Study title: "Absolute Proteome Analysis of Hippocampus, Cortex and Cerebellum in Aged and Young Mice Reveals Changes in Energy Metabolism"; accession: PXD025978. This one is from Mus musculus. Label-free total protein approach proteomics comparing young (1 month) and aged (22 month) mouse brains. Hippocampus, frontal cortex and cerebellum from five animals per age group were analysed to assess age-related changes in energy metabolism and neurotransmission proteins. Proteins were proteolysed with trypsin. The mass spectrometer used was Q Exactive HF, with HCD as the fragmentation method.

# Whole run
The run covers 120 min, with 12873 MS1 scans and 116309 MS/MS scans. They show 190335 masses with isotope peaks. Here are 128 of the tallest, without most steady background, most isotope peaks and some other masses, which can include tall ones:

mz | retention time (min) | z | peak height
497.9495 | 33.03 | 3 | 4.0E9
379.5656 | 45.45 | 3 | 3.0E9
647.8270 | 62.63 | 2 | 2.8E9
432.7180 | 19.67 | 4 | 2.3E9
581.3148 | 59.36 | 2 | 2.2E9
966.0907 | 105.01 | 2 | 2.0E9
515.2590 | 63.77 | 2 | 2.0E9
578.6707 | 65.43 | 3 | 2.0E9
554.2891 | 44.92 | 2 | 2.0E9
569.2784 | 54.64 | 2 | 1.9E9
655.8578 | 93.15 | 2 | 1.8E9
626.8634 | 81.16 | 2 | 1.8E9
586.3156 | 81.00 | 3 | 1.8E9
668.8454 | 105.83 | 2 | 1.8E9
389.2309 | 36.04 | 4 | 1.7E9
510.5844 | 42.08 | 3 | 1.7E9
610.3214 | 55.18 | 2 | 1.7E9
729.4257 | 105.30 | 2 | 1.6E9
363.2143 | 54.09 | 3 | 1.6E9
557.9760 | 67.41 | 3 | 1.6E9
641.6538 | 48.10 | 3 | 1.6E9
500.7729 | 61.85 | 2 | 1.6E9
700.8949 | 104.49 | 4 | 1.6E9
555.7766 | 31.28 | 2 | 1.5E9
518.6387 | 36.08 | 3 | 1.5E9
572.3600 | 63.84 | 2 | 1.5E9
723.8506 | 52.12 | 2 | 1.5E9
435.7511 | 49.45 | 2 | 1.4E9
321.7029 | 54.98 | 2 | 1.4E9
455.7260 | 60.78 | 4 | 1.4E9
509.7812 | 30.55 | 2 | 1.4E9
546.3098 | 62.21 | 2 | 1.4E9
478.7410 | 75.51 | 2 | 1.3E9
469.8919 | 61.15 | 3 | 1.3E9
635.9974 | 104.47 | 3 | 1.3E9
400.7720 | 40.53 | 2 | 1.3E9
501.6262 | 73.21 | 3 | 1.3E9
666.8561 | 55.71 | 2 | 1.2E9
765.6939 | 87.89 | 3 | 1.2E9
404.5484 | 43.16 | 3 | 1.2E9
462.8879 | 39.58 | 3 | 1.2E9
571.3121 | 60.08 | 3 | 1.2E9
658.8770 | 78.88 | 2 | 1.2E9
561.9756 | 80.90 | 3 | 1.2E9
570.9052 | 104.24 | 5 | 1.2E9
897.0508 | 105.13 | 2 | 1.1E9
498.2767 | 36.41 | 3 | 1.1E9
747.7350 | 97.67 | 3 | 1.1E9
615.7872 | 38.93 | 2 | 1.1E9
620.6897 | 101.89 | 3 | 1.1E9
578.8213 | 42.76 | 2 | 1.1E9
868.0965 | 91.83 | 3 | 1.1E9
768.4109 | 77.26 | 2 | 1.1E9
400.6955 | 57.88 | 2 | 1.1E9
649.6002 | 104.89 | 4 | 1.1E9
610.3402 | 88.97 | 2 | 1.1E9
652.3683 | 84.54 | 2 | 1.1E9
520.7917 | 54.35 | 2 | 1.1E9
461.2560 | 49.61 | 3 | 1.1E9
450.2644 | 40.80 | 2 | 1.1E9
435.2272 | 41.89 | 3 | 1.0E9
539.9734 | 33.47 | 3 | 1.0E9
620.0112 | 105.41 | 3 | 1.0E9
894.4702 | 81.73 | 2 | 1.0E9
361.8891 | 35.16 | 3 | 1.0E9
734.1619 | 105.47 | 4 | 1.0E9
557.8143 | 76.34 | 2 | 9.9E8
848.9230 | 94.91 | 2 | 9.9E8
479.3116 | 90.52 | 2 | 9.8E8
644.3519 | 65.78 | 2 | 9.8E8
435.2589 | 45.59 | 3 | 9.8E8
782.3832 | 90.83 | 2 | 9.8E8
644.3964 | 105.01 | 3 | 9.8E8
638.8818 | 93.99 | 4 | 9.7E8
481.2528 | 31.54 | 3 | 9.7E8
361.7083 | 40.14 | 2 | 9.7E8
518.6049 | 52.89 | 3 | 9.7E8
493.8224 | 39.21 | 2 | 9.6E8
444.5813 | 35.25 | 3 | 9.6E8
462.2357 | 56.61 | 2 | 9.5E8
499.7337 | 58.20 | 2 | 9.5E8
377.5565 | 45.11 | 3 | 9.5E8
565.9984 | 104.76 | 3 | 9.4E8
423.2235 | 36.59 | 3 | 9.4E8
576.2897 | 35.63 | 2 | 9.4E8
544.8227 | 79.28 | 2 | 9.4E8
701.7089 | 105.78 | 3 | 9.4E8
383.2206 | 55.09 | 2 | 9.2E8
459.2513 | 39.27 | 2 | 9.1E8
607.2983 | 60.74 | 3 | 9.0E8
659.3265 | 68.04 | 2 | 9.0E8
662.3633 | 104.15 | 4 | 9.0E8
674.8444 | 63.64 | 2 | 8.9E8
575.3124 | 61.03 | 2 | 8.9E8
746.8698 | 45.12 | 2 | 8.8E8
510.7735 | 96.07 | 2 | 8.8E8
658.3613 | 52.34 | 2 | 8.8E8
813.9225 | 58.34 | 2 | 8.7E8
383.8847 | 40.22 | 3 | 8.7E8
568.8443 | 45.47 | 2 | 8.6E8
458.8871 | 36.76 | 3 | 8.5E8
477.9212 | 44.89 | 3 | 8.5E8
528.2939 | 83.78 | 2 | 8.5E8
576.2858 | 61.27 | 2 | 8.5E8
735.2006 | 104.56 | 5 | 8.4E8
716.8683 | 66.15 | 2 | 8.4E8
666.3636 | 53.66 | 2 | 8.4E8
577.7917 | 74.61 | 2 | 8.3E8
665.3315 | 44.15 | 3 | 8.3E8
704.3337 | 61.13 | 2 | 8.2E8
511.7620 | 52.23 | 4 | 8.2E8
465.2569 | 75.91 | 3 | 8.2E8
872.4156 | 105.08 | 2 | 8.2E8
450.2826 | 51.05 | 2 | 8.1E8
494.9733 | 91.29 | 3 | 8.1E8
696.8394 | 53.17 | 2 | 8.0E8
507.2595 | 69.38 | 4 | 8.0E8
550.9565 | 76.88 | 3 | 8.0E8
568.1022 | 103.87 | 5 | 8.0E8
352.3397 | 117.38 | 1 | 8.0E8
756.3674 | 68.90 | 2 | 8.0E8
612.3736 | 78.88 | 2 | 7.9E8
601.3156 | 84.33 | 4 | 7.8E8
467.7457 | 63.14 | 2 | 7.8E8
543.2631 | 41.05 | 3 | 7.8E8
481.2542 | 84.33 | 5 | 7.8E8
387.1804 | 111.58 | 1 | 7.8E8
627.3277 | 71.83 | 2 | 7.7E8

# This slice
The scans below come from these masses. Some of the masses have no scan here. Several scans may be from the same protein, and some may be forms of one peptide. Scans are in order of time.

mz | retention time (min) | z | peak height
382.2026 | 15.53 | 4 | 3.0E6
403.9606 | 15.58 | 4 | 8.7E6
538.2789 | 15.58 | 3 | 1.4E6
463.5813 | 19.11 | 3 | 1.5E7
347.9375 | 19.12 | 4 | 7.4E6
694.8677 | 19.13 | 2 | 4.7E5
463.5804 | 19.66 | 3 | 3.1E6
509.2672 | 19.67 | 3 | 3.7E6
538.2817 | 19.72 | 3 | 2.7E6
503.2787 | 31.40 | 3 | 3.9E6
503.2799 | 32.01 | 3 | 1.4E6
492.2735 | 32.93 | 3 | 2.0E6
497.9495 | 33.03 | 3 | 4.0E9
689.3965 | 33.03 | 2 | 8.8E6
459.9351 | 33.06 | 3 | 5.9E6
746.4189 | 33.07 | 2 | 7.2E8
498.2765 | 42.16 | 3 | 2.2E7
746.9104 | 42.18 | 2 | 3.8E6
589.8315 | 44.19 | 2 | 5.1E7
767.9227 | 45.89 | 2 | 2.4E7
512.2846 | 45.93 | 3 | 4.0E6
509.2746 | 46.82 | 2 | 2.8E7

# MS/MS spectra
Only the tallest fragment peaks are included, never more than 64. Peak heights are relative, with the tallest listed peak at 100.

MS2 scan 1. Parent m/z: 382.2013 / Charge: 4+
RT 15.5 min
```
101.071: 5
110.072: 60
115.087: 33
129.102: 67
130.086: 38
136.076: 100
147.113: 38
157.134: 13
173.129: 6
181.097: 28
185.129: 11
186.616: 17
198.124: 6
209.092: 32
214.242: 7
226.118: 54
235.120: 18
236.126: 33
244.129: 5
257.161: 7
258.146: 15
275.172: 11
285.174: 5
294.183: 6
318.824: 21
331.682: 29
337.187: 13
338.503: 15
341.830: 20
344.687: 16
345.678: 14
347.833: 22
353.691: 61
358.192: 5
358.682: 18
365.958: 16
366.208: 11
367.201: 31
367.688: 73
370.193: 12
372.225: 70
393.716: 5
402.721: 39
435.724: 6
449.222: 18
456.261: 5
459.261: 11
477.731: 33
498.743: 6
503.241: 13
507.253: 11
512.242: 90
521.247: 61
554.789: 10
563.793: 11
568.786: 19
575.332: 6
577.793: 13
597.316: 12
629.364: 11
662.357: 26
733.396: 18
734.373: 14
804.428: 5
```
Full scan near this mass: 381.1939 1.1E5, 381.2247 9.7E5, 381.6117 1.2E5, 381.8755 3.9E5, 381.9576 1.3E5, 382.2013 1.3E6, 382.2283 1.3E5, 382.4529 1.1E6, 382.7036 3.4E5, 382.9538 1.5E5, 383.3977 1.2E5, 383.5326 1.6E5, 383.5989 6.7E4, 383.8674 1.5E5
Candidate: HTRTTHYGSLPQK (prob. 99%)
Marked peaks:
136.076: imm. Y
512.242: b9-H2O++
367.688: b6++
372.225: y3
129.102: y1-H2O
521.247: b9++
110.072: imm. H
226.118: internal PQ
130.086: y1-NH3
147.113: y1
477.731: b8++
347.833: b9+++
318.824: b8+++
568.786: b10-H2O++
358.682: b6-H2O++
449.222: b7++
186.616: y3++
258.146: y2-NH3
734.373: b6
577.793: b10++
597.316: b5
507.253: y9-NH3++
629.364: y6
275.172: y2
257.161: y2-H2O
198.124: internal PQ-CO
101.071: imm. Q

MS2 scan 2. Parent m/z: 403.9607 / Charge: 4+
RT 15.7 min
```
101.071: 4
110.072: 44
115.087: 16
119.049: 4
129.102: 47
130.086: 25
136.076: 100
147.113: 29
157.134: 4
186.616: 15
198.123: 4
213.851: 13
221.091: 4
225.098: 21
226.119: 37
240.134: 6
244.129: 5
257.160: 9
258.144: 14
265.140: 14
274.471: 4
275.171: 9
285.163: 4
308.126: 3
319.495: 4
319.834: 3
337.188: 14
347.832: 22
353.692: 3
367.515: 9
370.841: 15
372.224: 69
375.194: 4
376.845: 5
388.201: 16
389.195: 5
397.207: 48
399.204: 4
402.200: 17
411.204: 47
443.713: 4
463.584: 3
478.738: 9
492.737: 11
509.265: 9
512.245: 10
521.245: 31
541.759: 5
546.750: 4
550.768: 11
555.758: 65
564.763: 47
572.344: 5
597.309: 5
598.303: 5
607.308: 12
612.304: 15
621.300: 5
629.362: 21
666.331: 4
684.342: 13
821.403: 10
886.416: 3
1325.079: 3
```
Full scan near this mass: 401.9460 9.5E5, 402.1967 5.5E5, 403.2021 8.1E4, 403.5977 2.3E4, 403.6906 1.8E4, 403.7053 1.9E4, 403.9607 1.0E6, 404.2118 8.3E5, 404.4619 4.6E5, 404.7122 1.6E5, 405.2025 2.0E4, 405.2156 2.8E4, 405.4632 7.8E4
Against scan 1, the neutral mass is about 87.04 Da heavier. The peaks in common include scan 1's y1, y2, y3, y3++ and y6. Shifted by that mass, divided by the ion's charge: scan 1's b5 to 684.342 (b6 here), b6 to 821.403 (b7 here), b6++ to 411.204 (b7++ here), b7++ to 492.737 (b8++ here), b8++ to 521.245 (b9++ here).
Candidate: SHTRTTHYGSLPQK (prob. 99%)
Marked peaks:
136.076: imm. Y
372.224: y3
555.758: b10-H2O++
129.102: y1-H2O
411.204: b7++
564.763: b10++
110.072: imm. H
226.119: internal PQ
521.245: b9++
147.113: y1
130.086: y1-NH3
347.832: b9+++
225.098: b2
629.362: y6
402.200: b7-H2O++
388.201: y7-NH3++
612.304: b11-H2O++
186.616: y3++
258.144: y2-NH3
684.342: b6
492.737: b8++
821.403: b7
512.245: b9-H2O++
257.160: y2-H2O
509.265: y13+++
275.171: y2
572.344: y5
376.845: b10+++
621.300: b11++
101.071: imm. Q
198.123: internal PQ-CO
666.331: b6-H2O
221.091: internal YG
274.471: b7+++
463.584: y12+++
308.126: internal YGS

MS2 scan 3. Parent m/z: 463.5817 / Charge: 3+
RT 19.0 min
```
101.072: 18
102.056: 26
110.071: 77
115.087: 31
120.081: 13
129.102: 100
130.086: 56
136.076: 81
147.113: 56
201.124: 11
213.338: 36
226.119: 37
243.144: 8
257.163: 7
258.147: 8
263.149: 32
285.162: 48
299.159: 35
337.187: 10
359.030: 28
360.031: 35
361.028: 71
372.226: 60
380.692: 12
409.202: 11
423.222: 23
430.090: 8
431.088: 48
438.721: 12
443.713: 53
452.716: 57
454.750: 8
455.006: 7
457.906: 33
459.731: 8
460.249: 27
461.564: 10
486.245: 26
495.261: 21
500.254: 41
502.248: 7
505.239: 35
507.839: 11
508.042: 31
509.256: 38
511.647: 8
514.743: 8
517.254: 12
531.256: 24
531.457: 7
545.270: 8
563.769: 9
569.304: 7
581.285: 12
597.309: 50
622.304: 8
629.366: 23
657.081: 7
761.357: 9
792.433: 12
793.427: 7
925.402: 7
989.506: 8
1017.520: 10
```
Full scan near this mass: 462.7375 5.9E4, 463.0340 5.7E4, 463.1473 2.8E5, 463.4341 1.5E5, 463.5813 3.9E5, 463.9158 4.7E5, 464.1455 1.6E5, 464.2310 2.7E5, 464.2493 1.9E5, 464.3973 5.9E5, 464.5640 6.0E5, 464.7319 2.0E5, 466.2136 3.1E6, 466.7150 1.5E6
Against scan 1, the neutral mass is about 137.05 Da lighter. Recurring here: that scan's y1, y3 and y6. Moved by the same mass, divided by the ion's charge: that scan's b6 to 597.309 (b5 here), b6++ to 299.159 (b5++ here), b7++ to 380.692 (b6++ here), b8++ to 409.202 (b7++ here), b9++ to 452.716 (b8++ here).
Candidate: TRTTHYGSLPQK (prob. 99%)
Marked peaks:
129.102: y1-H2O
136.076: imm. Y
110.071: imm. H
372.226: y3
452.716: b8++
147.113: y1
130.086: y1-NH3
443.713: b8-H2O++
597.309: b5
500.254: b9-H2O++
509.256: b9++
226.119: internal PQ
299.159: b5++
457.906: parent-NH3+++
460.249: b4
629.366: y6
101.072: imm. Q
792.433: y7
380.692: b6++
409.202: b7++
201.124: internal SL
1017.520: b9
258.147: y2-NH3
257.163: y2-H2O

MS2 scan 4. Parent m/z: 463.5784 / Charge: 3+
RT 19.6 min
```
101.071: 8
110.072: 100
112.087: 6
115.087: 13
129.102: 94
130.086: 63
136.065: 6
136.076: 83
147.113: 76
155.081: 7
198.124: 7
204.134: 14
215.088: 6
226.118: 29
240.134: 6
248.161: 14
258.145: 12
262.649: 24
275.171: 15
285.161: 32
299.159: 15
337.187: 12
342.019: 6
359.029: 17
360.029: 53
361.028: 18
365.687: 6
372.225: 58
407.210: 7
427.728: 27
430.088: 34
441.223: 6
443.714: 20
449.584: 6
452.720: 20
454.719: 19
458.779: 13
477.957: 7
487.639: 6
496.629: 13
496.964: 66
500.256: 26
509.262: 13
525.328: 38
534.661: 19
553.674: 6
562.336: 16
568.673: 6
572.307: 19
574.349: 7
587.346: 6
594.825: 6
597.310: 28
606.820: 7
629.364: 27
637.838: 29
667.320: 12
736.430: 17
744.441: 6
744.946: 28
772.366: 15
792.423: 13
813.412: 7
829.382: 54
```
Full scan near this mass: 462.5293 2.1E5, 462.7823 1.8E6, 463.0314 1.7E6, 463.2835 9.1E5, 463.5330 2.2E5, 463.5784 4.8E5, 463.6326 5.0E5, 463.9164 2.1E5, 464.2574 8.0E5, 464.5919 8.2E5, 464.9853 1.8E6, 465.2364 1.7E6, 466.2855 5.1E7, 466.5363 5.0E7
The same precursor as scan 3. The peaks in common include that scan's b5, b5++, b8++, b9++, y1, y3, y6 and y7.
Candidate: TRTTHYGSLPQK (prob. 90%)
Marked peaks:
110.072: imm. H
129.102: y1-H2O
136.076: imm. Y
147.113: y1
130.086: y1-NH3
372.225: y3
597.310: b5
629.364: y6
500.256: b9-H2O++
443.714: b8-H2O++
452.720: b8++
275.171: y2
299.159: b5++
792.423: y7
509.262: b9++
258.145: y2-NH3
101.071: imm. Q
112.087: imm. R-NH3

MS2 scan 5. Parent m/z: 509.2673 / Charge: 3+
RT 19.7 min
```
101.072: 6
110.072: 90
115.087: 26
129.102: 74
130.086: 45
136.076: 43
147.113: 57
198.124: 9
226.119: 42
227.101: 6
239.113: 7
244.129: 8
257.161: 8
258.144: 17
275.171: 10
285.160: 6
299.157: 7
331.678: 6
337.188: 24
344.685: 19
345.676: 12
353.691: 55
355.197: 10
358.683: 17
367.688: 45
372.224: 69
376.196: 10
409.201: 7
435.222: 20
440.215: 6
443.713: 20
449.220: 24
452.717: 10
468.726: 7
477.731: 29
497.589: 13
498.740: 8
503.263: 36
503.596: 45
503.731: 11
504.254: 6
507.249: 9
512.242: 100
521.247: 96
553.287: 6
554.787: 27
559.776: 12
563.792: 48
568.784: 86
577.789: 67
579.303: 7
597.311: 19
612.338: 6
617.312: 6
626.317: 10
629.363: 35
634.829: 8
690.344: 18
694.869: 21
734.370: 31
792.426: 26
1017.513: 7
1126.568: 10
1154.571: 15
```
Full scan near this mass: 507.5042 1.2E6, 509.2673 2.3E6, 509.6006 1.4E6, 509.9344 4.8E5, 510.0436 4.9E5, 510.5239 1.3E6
The same neutral mass as scan 1, in a different charge state, but 4 min later. Shared peaks include that scan's b7++, b8++, b9++, b10++, y1, y2, y3 and y6.
Candidate: HTRTTHYGSLPQK (prob. 99%)
Marked peaks:
512.242: b9-H2O++
521.247: b9++
110.072: imm. H
568.784: b10-H2O++
129.102: y1-H2O
372.224: y3
577.789: b10++
147.113: y1
130.086: y1-NH3
503.596: parent-NH3+++
367.688: b6++
136.076: imm. Y
226.119: internal PQ
503.263: parent-H2O+++
629.363: y6
734.370: b6
477.731: b8++
792.426: y7
449.220: b7++
694.869: y12++
597.311: b5
690.344: b12++
258.144: y2-NH3
358.683: b6-H2O++
1154.571: b10
355.197: y3-NH3
626.317: b11++
275.171: y2
198.124: internal PQ-CO
257.161: y2-H2O
468.726: b8-H2O++
579.303: b5-H2O
239.113: b2
299.157: b5++
101.072: imm. Q
617.312: b11-H2O++
440.215: b7-H2O++
612.338: y6-NH3

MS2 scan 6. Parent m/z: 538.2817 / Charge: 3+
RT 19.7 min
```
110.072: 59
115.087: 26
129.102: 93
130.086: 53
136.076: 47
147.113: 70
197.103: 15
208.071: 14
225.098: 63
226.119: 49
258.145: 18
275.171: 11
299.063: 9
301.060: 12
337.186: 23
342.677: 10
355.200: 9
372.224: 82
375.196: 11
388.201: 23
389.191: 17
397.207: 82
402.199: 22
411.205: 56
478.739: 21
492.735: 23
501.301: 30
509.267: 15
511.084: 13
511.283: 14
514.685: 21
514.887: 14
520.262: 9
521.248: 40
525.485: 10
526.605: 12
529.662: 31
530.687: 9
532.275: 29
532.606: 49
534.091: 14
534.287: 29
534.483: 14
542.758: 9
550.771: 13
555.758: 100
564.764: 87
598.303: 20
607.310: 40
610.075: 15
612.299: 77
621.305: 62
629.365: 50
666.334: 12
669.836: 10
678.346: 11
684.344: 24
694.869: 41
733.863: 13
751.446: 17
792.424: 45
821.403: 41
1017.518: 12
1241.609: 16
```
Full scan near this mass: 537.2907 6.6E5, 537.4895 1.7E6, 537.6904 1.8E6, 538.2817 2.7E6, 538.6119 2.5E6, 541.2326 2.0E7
The same neutral mass as scan 2, at another charge, but 4 min later. Shared peaks include scan 2's b9++, b10++, b11++, y1, y2, y3, y6 and y13+++.
Candidate: SHTRTTHYGSLPQK (prob. 99%)
Marked peaks:
555.758: b10-H2O++
129.102: y1-H2O
564.764: b10++
372.224: y3
612.299: b11-H2O++
147.113: y1
225.098: b2
621.305: b11++
110.072: imm. H
411.205: b7++
130.086: y1-NH3
629.365: y6
532.606: parent-NH3+++
226.119: internal PQ
136.076: imm. Y
792.424: y7
694.869: y12++
821.403: b7
521.248: b9++
532.275: parent-H2O+++
684.344: b6
492.735: b8++
388.201: y7-NH3++
402.199: b7-H2O++
258.145: y2-NH3
1241.609: b11
509.267: y13+++
197.103: a2
733.863: b13++
666.334: b6-H2O
275.171: y2
669.836: b12++
342.677: b6++
355.200: y3-NH3

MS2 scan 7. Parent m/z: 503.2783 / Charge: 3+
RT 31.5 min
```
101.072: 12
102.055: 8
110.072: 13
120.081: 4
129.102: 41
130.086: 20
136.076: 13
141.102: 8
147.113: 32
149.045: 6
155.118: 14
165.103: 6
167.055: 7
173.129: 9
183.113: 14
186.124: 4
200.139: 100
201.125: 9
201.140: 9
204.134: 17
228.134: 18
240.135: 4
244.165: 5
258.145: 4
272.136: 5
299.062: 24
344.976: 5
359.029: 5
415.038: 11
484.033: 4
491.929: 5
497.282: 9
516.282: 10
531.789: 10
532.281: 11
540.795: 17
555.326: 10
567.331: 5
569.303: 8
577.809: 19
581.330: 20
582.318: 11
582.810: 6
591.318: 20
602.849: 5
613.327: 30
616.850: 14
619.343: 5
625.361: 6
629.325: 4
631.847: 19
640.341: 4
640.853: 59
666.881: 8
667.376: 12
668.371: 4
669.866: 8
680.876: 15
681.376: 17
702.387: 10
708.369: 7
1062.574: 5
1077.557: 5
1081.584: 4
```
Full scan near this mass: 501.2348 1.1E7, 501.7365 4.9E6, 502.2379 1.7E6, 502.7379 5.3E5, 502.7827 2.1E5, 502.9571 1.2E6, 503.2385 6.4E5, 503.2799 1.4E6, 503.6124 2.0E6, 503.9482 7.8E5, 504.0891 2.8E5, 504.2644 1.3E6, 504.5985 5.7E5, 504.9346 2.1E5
Candidate: NIVTPRTP[Oxidation]PPSQGK (prob. 35%); NIVTPRTPP[Oxidation]PSQGK (prob. 20%); NIVTPRTPPP[Oxidation]SQGK (prob. 10%); NIVTP[Oxidation]RTPPPSQGK (prob. 5%)
Positional isomers that this scan does not fully resolve.
Marked peaks, taking the likeliest candidate:
200.139: a2
640.853: y12++
129.102: y1-H2O
147.113: y1
613.327: y6
130.086: y1-NH3
591.318: y11++
631.847: y12-H2O++
228.134: b2
204.134: y2
540.795: y10++
183.113: internal VT-H2O
101.072: imm. Q
582.318: y11-H2O++
532.281: y10-NH3++
516.282: y5
531.789: y10-H2O++
201.125: internal VT
173.129: internal VT-CO
708.369: y7-H2O
582.810: y11-NH3++
1062.574: y10-H2O
186.124: y2-H2O

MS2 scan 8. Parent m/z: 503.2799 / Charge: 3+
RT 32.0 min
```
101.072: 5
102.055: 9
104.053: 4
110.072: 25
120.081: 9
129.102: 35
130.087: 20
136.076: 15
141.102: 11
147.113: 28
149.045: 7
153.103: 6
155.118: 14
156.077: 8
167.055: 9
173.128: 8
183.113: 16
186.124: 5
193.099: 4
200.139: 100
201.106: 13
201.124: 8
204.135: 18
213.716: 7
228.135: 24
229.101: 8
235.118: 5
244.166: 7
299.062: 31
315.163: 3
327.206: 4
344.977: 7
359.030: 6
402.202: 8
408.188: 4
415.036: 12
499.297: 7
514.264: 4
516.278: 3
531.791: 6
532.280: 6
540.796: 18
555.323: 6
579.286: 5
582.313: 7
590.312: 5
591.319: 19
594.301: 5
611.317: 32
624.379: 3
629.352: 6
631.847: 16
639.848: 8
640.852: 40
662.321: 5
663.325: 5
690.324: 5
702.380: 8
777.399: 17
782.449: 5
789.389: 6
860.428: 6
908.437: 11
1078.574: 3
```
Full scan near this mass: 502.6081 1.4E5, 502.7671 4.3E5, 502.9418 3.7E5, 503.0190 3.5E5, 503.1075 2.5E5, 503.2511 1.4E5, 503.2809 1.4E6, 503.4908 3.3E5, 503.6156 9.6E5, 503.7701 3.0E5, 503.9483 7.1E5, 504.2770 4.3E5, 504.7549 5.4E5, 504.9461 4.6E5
Candidate: NIVTPRTPPP[Oxidation]SQGK (prob. 55%); NIVTPRTPP[Oxidation]PSQGK (prob. 15%)
Positional isomers that this scan does not fully resolve.
Marked peaks, taking the likeliest candidate:
200.139: a2
640.852: y12++
129.102: y1-H2O
611.317: y6-H2O
147.113: y1
228.135: b2
130.087: y1-NH3
591.319: y11++
540.796: y10++
204.135: y2
631.847: y12-H2O++
183.113: internal VT-H2O
402.202: y4-NH3
173.128: internal VT-CO
201.124: internal VT
582.313: y11-H2O++
532.280: y5
531.791: y10-H2O++
782.449: b7
101.072: imm. Q
186.124: y2-H2O
514.264: y5-H2O
327.206: b3
315.163: y6++

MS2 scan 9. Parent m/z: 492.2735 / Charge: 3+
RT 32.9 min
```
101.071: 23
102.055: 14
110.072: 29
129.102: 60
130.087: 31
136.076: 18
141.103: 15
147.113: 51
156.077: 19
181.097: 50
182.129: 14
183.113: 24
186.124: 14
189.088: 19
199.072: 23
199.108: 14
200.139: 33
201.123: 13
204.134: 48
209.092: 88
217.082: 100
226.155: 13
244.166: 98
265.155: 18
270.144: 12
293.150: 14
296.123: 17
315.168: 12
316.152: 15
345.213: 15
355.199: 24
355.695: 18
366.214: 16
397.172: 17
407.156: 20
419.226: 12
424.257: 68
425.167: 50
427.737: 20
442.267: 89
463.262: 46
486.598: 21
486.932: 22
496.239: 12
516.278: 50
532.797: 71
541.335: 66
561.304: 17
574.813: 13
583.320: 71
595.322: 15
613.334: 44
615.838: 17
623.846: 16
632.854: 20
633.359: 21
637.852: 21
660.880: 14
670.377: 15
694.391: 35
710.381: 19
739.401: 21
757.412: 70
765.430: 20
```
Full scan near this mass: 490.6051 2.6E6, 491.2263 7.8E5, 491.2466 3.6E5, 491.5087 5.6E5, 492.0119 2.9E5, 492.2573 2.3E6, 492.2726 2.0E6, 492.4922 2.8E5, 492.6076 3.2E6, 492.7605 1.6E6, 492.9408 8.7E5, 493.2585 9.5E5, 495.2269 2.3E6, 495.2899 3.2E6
Candidate: N[Ammonia-loss]IVTPRTPPPSQGK (prob. 75%)
Marked peaks:
532.797: y10++
583.320: y11++
129.102: y1-H2O
147.113: y1
516.278: y5
204.134: y2
613.334: y6
130.087: y1-NH3
183.113: a2
101.071: imm. Q
486.932: parent-NH3+++ 13C
486.598: parent-NH3+++
633.359: y12++ 13C
765.430: b7
632.854: y12++
710.381: y7
355.695: y7++
623.846: y12-H2O++
595.322: y6-H2O
186.124: y2-H2O
293.150: b3-NH3
574.813: y11-NH3++
419.226: y4
315.168: y3-NH3

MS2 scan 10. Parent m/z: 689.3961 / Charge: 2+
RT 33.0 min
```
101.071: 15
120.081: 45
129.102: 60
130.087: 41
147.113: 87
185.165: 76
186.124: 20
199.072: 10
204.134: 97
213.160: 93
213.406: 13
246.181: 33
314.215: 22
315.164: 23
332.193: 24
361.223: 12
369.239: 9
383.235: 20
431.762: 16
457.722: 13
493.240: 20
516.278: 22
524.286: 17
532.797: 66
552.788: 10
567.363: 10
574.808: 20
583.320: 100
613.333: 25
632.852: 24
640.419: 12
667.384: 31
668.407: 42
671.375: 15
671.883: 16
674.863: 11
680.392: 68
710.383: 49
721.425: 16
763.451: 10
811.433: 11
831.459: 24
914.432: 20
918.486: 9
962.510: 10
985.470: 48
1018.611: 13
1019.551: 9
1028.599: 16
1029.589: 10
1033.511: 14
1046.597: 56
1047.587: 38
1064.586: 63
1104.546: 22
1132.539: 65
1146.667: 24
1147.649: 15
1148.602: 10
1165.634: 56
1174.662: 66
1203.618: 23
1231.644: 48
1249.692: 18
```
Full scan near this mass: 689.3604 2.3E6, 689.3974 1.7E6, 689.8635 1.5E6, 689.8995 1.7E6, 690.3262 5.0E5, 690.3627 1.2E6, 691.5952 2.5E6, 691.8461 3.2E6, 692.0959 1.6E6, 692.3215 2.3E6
Candidate: IVTPRTPPPSQGK (prob. 99%)
Marked peaks:
583.320: y11++
204.134: y2
213.160: b2
147.113: y1
185.165: a2
680.392: parent-H2O++
1174.662: b11
532.797: y10++
1064.586: y10
129.102: y1-H2O
1165.634: y11
1046.597: b10
710.383: y7
668.407: b6
130.087: y1-NH3
613.333: y6
632.852: y12++
332.193: y3
1146.667: a11
315.164: y3-NH3
516.278: y5
574.808: y11-NH3++
186.124: y2-H2O
383.235: b7++
524.286: y10-NH3++
1028.599: b10-H2O
431.762: b8++
101.071: imm. Q
1018.611: a10
640.419: a6
811.433: y8
567.363: b5
1148.602: y11-NH3

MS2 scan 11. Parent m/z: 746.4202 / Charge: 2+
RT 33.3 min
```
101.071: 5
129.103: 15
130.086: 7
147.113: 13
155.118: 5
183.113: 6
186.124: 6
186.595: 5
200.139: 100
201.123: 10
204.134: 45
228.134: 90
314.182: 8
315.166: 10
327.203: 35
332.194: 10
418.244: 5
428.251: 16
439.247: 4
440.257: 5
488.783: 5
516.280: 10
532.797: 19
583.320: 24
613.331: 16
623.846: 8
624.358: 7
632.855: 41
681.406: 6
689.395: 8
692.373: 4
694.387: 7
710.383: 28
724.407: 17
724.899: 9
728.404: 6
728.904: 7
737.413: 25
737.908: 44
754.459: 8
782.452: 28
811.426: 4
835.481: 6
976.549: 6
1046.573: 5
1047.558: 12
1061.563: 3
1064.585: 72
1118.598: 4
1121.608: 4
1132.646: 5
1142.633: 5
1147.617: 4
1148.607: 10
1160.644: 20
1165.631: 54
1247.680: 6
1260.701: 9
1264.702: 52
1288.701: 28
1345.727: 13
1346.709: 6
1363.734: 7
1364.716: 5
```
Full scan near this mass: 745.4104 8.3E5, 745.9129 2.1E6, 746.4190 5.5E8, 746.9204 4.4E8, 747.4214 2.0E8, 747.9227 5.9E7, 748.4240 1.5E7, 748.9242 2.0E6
Relative to scan 10, this peptide measures about 114.05 Da heavier. The peaks in common include that scan's y6, y7, y8, y10, y10++, y11, y11++ and y12++. Moved by the same mass, divided by the ion's charge: that scan's b2 to 327.203 (b3 here), b5 to 681.406 (b6 here), b6 to 782.452 (b7 here), b7++ to 440.257 (b8++ here), b8++ to 488.783 (b9++ here).
Candidate: NIVTPRTPPPSQGK (prob. 99%)
Marked peaks:
200.139: a2
228.134: b2
1064.585: y10
1165.631: y11
1264.702: y12
204.134: y2
737.908: parent-NH3++
632.855: y12++
327.203: b3
782.452: b7
1288.701: b12
710.383: y7
737.413: parent-H2O++
583.320: y11++
1160.644: b11
532.797: y10++
613.331: y6
428.251: b4
129.103: y1-H2O
1345.727: b13
147.113: y1
1047.558: y10-NH3
332.194: y3
516.280: y5
315.166: y3-NH3
1148.607: y11-NH3
201.123: internal VT
1260.701: a12
314.182: y3-H2O
623.846: y12-H2O++
689.395: y13++
754.459: a7
130.086: y1-NH3
681.406: b6
976.549: b9
1247.680: y12-NH3
186.124: y2-H2O
183.113: internal VT-H2O
1142.633: b11-H2O
1046.573: y10-H2O
101.071: imm. Q
488.783: b9++
440.257: b8++
1132.646: a11
1147.617: y11-H2O
692.373: y7-H2O
811.426: y8

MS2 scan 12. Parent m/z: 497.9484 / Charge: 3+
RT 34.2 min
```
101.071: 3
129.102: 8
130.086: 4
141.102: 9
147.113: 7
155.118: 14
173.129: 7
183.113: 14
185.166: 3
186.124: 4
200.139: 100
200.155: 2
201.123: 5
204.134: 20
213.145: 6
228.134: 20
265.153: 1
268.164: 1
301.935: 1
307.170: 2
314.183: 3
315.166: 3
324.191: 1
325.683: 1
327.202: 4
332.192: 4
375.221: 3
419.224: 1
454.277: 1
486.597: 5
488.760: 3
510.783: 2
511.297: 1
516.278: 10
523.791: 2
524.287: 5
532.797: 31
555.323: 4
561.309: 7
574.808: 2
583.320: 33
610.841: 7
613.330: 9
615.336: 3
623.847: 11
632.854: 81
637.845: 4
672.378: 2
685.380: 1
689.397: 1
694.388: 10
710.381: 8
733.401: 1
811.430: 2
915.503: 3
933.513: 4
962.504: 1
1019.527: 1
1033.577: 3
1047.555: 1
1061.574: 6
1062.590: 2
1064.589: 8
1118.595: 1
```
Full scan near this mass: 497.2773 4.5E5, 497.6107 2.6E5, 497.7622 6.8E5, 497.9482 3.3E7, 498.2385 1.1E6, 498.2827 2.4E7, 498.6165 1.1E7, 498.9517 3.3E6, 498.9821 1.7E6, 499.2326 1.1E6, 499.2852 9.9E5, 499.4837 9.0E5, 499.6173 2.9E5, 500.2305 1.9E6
Same neutral mass as scan 11, at another charge. Shared peaks include scan 11's y6, y7, y8, y10, y10++, y11++, y12++ and y13++.
Candidate: NIVTPRTPPPSQGK (prob. 99%)
Marked peaks:
200.139: a2
632.854: y12++
583.320: y11++
532.797: y10++
228.134: b2
204.134: y2
183.113: internal VT-H2O
623.847: y12-H2O++
516.278: y5
613.330: y6
1064.589: y10
129.102: y1-H2O
710.381: y7
173.129: internal VT-CO
147.113: y1
201.123: internal VT
524.287: y10-NH3++
332.192: y3
186.124: y2-H2O
130.086: y1-NH3
327.202: b3
315.166: y3-NH3
101.071: imm. Q
314.183: y3-H2O
307.170: y6++
574.808: y11-NH3++
523.791: y10-H2O++
811.430: y8
454.277: internal VTPR
419.224: y4
1047.555: y10-NH3
689.397: y13++

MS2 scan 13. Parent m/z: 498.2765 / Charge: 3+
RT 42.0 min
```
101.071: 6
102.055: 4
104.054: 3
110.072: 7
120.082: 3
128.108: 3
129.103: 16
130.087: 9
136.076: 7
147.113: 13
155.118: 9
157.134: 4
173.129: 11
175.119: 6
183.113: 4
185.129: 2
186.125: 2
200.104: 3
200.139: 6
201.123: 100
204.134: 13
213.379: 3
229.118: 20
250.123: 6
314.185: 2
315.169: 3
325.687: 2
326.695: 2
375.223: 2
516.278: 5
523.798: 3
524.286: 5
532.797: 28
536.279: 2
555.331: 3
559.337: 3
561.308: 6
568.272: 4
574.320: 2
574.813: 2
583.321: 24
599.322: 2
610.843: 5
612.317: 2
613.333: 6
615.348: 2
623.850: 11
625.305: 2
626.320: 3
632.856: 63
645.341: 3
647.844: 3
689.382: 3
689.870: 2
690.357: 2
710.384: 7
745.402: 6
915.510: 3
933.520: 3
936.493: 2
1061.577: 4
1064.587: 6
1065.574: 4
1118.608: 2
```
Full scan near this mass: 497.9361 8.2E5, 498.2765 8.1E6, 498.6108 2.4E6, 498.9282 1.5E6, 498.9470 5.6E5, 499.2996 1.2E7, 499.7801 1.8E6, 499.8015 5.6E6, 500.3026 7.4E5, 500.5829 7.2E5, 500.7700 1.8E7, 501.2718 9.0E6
Relative to scan 11, the neutral mass is about 0.98 Da heavier. The peaks in common include that scan's y2, y5, y6, y7, y10, y10++, y11++ and y12++. Shifted by that mass: that scan's b2 to 229.118.
Candidate: N[Deamidated]IVTPRTPPPSQGK (prob. 98%)
Marked peaks:
201.123: a2
632.856: y12++
532.797: y10++
583.321: y11++
229.118: b2
129.103: y1-H2O
147.113: y1
204.134: y2
623.850: y12-H2O++
130.087: y1-NH3
710.384: y7
1064.587: y10
613.333: y6
101.071: imm. Q
516.278: y5
524.286: y10-NH3++
315.169: y3-NH3
645.341: b12++
574.320: y11-H2O++
574.813: y11-NH3++
314.185: y3-H2O
186.125: y2-H2O

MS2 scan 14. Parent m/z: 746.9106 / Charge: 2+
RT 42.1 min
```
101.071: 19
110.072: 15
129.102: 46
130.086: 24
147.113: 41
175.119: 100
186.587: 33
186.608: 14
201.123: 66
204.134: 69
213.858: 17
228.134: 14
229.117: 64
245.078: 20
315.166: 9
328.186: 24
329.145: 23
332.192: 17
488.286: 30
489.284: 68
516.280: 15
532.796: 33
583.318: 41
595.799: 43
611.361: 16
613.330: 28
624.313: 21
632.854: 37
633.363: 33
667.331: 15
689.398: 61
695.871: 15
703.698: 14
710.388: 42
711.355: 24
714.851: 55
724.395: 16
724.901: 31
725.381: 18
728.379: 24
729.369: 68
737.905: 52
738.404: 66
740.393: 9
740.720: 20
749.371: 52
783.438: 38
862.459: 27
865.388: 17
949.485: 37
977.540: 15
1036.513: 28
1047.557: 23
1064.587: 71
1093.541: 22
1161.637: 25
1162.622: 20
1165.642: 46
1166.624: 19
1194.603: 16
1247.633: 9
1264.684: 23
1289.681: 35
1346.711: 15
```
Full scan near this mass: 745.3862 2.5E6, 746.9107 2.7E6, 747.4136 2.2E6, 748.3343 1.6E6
The same neutral mass as scan 13, in a different charge state and at about the same time. The peaks in common include that scan's y2, y5, y6, y7, y10, y10++, y11++ and y12++.
Candidate: N[Deamidated]IVTPRTPPPSQGK (prob. 99%)
Marked peaks:
1064.587: y10
204.134: y2
489.284: b9++
738.404: parent-NH3++
201.123: a2
229.117: b2
689.398: y13++
737.905: parent-H2O++
129.102: y1-H2O
1165.642: y11
710.388: y7
583.318: y11++
147.113: y1
783.438: b7
632.854: y12++
1289.681: b12
532.796: y10++
613.330: y6
1161.637: b11
328.186: b3
130.086: y1-NH3
1264.684: y12
1047.557: y10-NH3
101.071: imm. Q
332.192: y3
1346.711: b13
977.540: b9
516.280: y5
315.166: y3-NH3

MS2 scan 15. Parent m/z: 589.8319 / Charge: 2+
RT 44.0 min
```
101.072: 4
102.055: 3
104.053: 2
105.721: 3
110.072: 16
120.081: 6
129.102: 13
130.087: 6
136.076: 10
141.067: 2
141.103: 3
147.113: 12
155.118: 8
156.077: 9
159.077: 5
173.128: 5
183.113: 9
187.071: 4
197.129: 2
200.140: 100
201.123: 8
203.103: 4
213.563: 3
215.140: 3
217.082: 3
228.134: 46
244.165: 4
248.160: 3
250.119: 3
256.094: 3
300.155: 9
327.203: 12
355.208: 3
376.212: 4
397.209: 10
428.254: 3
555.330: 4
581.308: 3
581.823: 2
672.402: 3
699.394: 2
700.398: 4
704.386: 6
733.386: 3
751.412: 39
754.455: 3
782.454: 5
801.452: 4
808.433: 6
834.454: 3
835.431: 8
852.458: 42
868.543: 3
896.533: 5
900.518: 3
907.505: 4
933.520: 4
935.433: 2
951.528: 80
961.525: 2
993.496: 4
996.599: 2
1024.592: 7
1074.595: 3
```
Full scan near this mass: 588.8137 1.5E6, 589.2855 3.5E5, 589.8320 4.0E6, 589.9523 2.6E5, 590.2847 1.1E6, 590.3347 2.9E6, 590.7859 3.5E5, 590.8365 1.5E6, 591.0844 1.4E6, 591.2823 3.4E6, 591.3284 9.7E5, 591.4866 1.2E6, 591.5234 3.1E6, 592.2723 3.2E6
Relative to scan 12, this peptide measures about 313.17 Da lighter. Recurring here: scan 12's b2 and b3. Moved by the same mass, divided by the ion's charge: that scan's y5 to 203.103 (y2 here), y6 to 300.155 (y3 here), y7 to 397.209 (y4 here), y10 to 751.412 (y7 here), y10++ to 376.212 (y7++ here).
Candidate: NIVTPRTPPPS (prob. 99%)
Marked peaks:
200.140: a2
951.528: y9
228.134: b2
852.458: y8
751.412: y7
327.203: b3
397.209: y4
183.113: internal VT-H2O
300.155: y3
201.123: internal VT
835.431: y8-NH3
782.454: b7
173.128: internal VT-CO
933.520: y9-H2O
203.103: y2
376.212: y7++
428.254: b4
355.208: internal TPR
754.455: a7
834.454: y8-H2O

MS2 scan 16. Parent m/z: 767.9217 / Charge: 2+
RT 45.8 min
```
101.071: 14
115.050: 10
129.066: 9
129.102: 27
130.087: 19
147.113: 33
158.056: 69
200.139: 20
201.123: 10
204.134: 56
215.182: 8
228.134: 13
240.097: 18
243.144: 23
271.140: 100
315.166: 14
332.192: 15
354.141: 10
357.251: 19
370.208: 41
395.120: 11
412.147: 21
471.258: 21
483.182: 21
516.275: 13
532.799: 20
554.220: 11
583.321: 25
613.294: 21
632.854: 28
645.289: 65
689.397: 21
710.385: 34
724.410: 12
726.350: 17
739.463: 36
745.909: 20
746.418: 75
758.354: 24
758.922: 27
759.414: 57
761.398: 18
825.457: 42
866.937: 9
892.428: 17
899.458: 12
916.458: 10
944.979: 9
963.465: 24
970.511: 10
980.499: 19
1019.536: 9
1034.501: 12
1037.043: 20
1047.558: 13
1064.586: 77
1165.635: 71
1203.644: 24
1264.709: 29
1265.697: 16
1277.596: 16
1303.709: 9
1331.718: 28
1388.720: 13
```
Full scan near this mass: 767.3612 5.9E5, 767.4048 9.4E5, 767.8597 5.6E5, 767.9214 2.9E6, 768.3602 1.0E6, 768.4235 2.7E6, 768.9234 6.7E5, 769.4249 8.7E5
Relative to scan 11, the neutral mass is about 43.00 Da heavier. Shared peaks include scan 11's y7, y10, y10++, y11, y11++, y12, y12++ and y13++. Shifted by that mass: scan 11's b2 to 271.140, b3 to 370.208, b4 to 471.258, b6 to 724.410, b7 to 825.457.
Candidate: [Carbamyl]-NIVTPRTPPPSQGK (prob. 90%)
Marked peaks:
271.140: b2
1064.586: y10
1165.635: y11
158.056: b1
759.414: parent-NH3++
204.134: y2
825.457: b7
370.208: b3
710.385: y7
147.113: y1
1264.709: y12
1331.718: b12
632.854: y12++
129.102: y1-H2O
758.922: parent-H2O++
583.321: y11++
1203.644: b11
243.144: a2
689.397: y13++
471.258: b4
532.799: y10++
130.087: y1-NH3
332.192: y3
101.071: imm. Q
315.166: y3-NH3
1047.558: y10-NH3
1388.720: b13
516.275: y5
724.410: b6
201.123: internal VT
1303.709: a12

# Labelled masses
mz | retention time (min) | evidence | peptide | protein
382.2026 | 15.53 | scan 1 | HTRTTHYGSLPQK | Mbp (or a close relative)
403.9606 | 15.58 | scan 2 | SHTRTTHYGSLPQK | Mbp (or a close relative)
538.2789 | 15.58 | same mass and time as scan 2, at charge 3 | SHTRTTHYGSLPQK | Mbp (or a close relative)
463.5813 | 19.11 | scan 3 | TRTTHYGSLPQK | Mbp (or a close relative)
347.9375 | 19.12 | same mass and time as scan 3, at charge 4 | TRTTHYGSLPQK | Mbp (or a close relative)
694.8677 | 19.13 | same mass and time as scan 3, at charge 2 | TRTTHYGSLPQK | Mbp (or a close relative)
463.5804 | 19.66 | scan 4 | TRTTHYGSLPQK | Mbp (or a close relative)
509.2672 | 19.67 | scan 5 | HTRTTHYGSLPQK | Mbp (or a close relative)
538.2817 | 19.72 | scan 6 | SHTRTTHYGSLPQK | Mbp (or a close relative)
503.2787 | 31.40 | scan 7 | NIVTPRTP[Oxidation]PPSQGK (only a guess) | Mbp (or a close relative), if the peptide is right
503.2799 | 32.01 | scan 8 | NIVTPRTPPP[Oxidation]SQGK (uncertain) | Mbp (or a close relative), if the peptide is right
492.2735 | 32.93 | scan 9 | N[Ammonia-loss]IVTPRTPPPSQGK (uncertain) | Mbp (or a close relative), if the peptide is right
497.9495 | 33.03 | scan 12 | NIVTPRTPPPSQGK | Mbp (or a close relative)
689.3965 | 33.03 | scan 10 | IVTPRTPPPSQGK | Mbp (or a close relative)
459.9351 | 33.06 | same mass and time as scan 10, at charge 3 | IVTPRTPPPSQGK | Mbp (or a close relative)
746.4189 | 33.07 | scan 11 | NIVTPRTPPPSQGK | Mbp (or a close relative)
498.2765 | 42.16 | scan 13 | N[Deamidated]IVTPRTPPPSQGK | Mbp (or a close relative)
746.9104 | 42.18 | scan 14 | N[Deamidated]IVTPRTPPPSQGK | Mbp (or a close relative)
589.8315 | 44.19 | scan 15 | NIVTPRTPPPS | Mbp (or a close relative)
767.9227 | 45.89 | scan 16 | [Carbamyl]-NIVTPRTPPPSQGK | Mbp (or a close relative)
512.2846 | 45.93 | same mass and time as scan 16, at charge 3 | [Carbamyl]-NIVTPRTPPPSQGK | Mbp (or a close relative)
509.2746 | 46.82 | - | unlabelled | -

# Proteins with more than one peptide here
- Scans 1, 2, 3, 4, 5, 6, 10, 11, 12, 13, 14, 15 and 16: 6 peptides of Isoform 4 of Myelin basic protein (Mbp, P04370-4). These scans cover residues 85-98 and 116-129 of its 195 residues. Each could also come from a close relative. Scans 7, 8 and 9 may belong here too.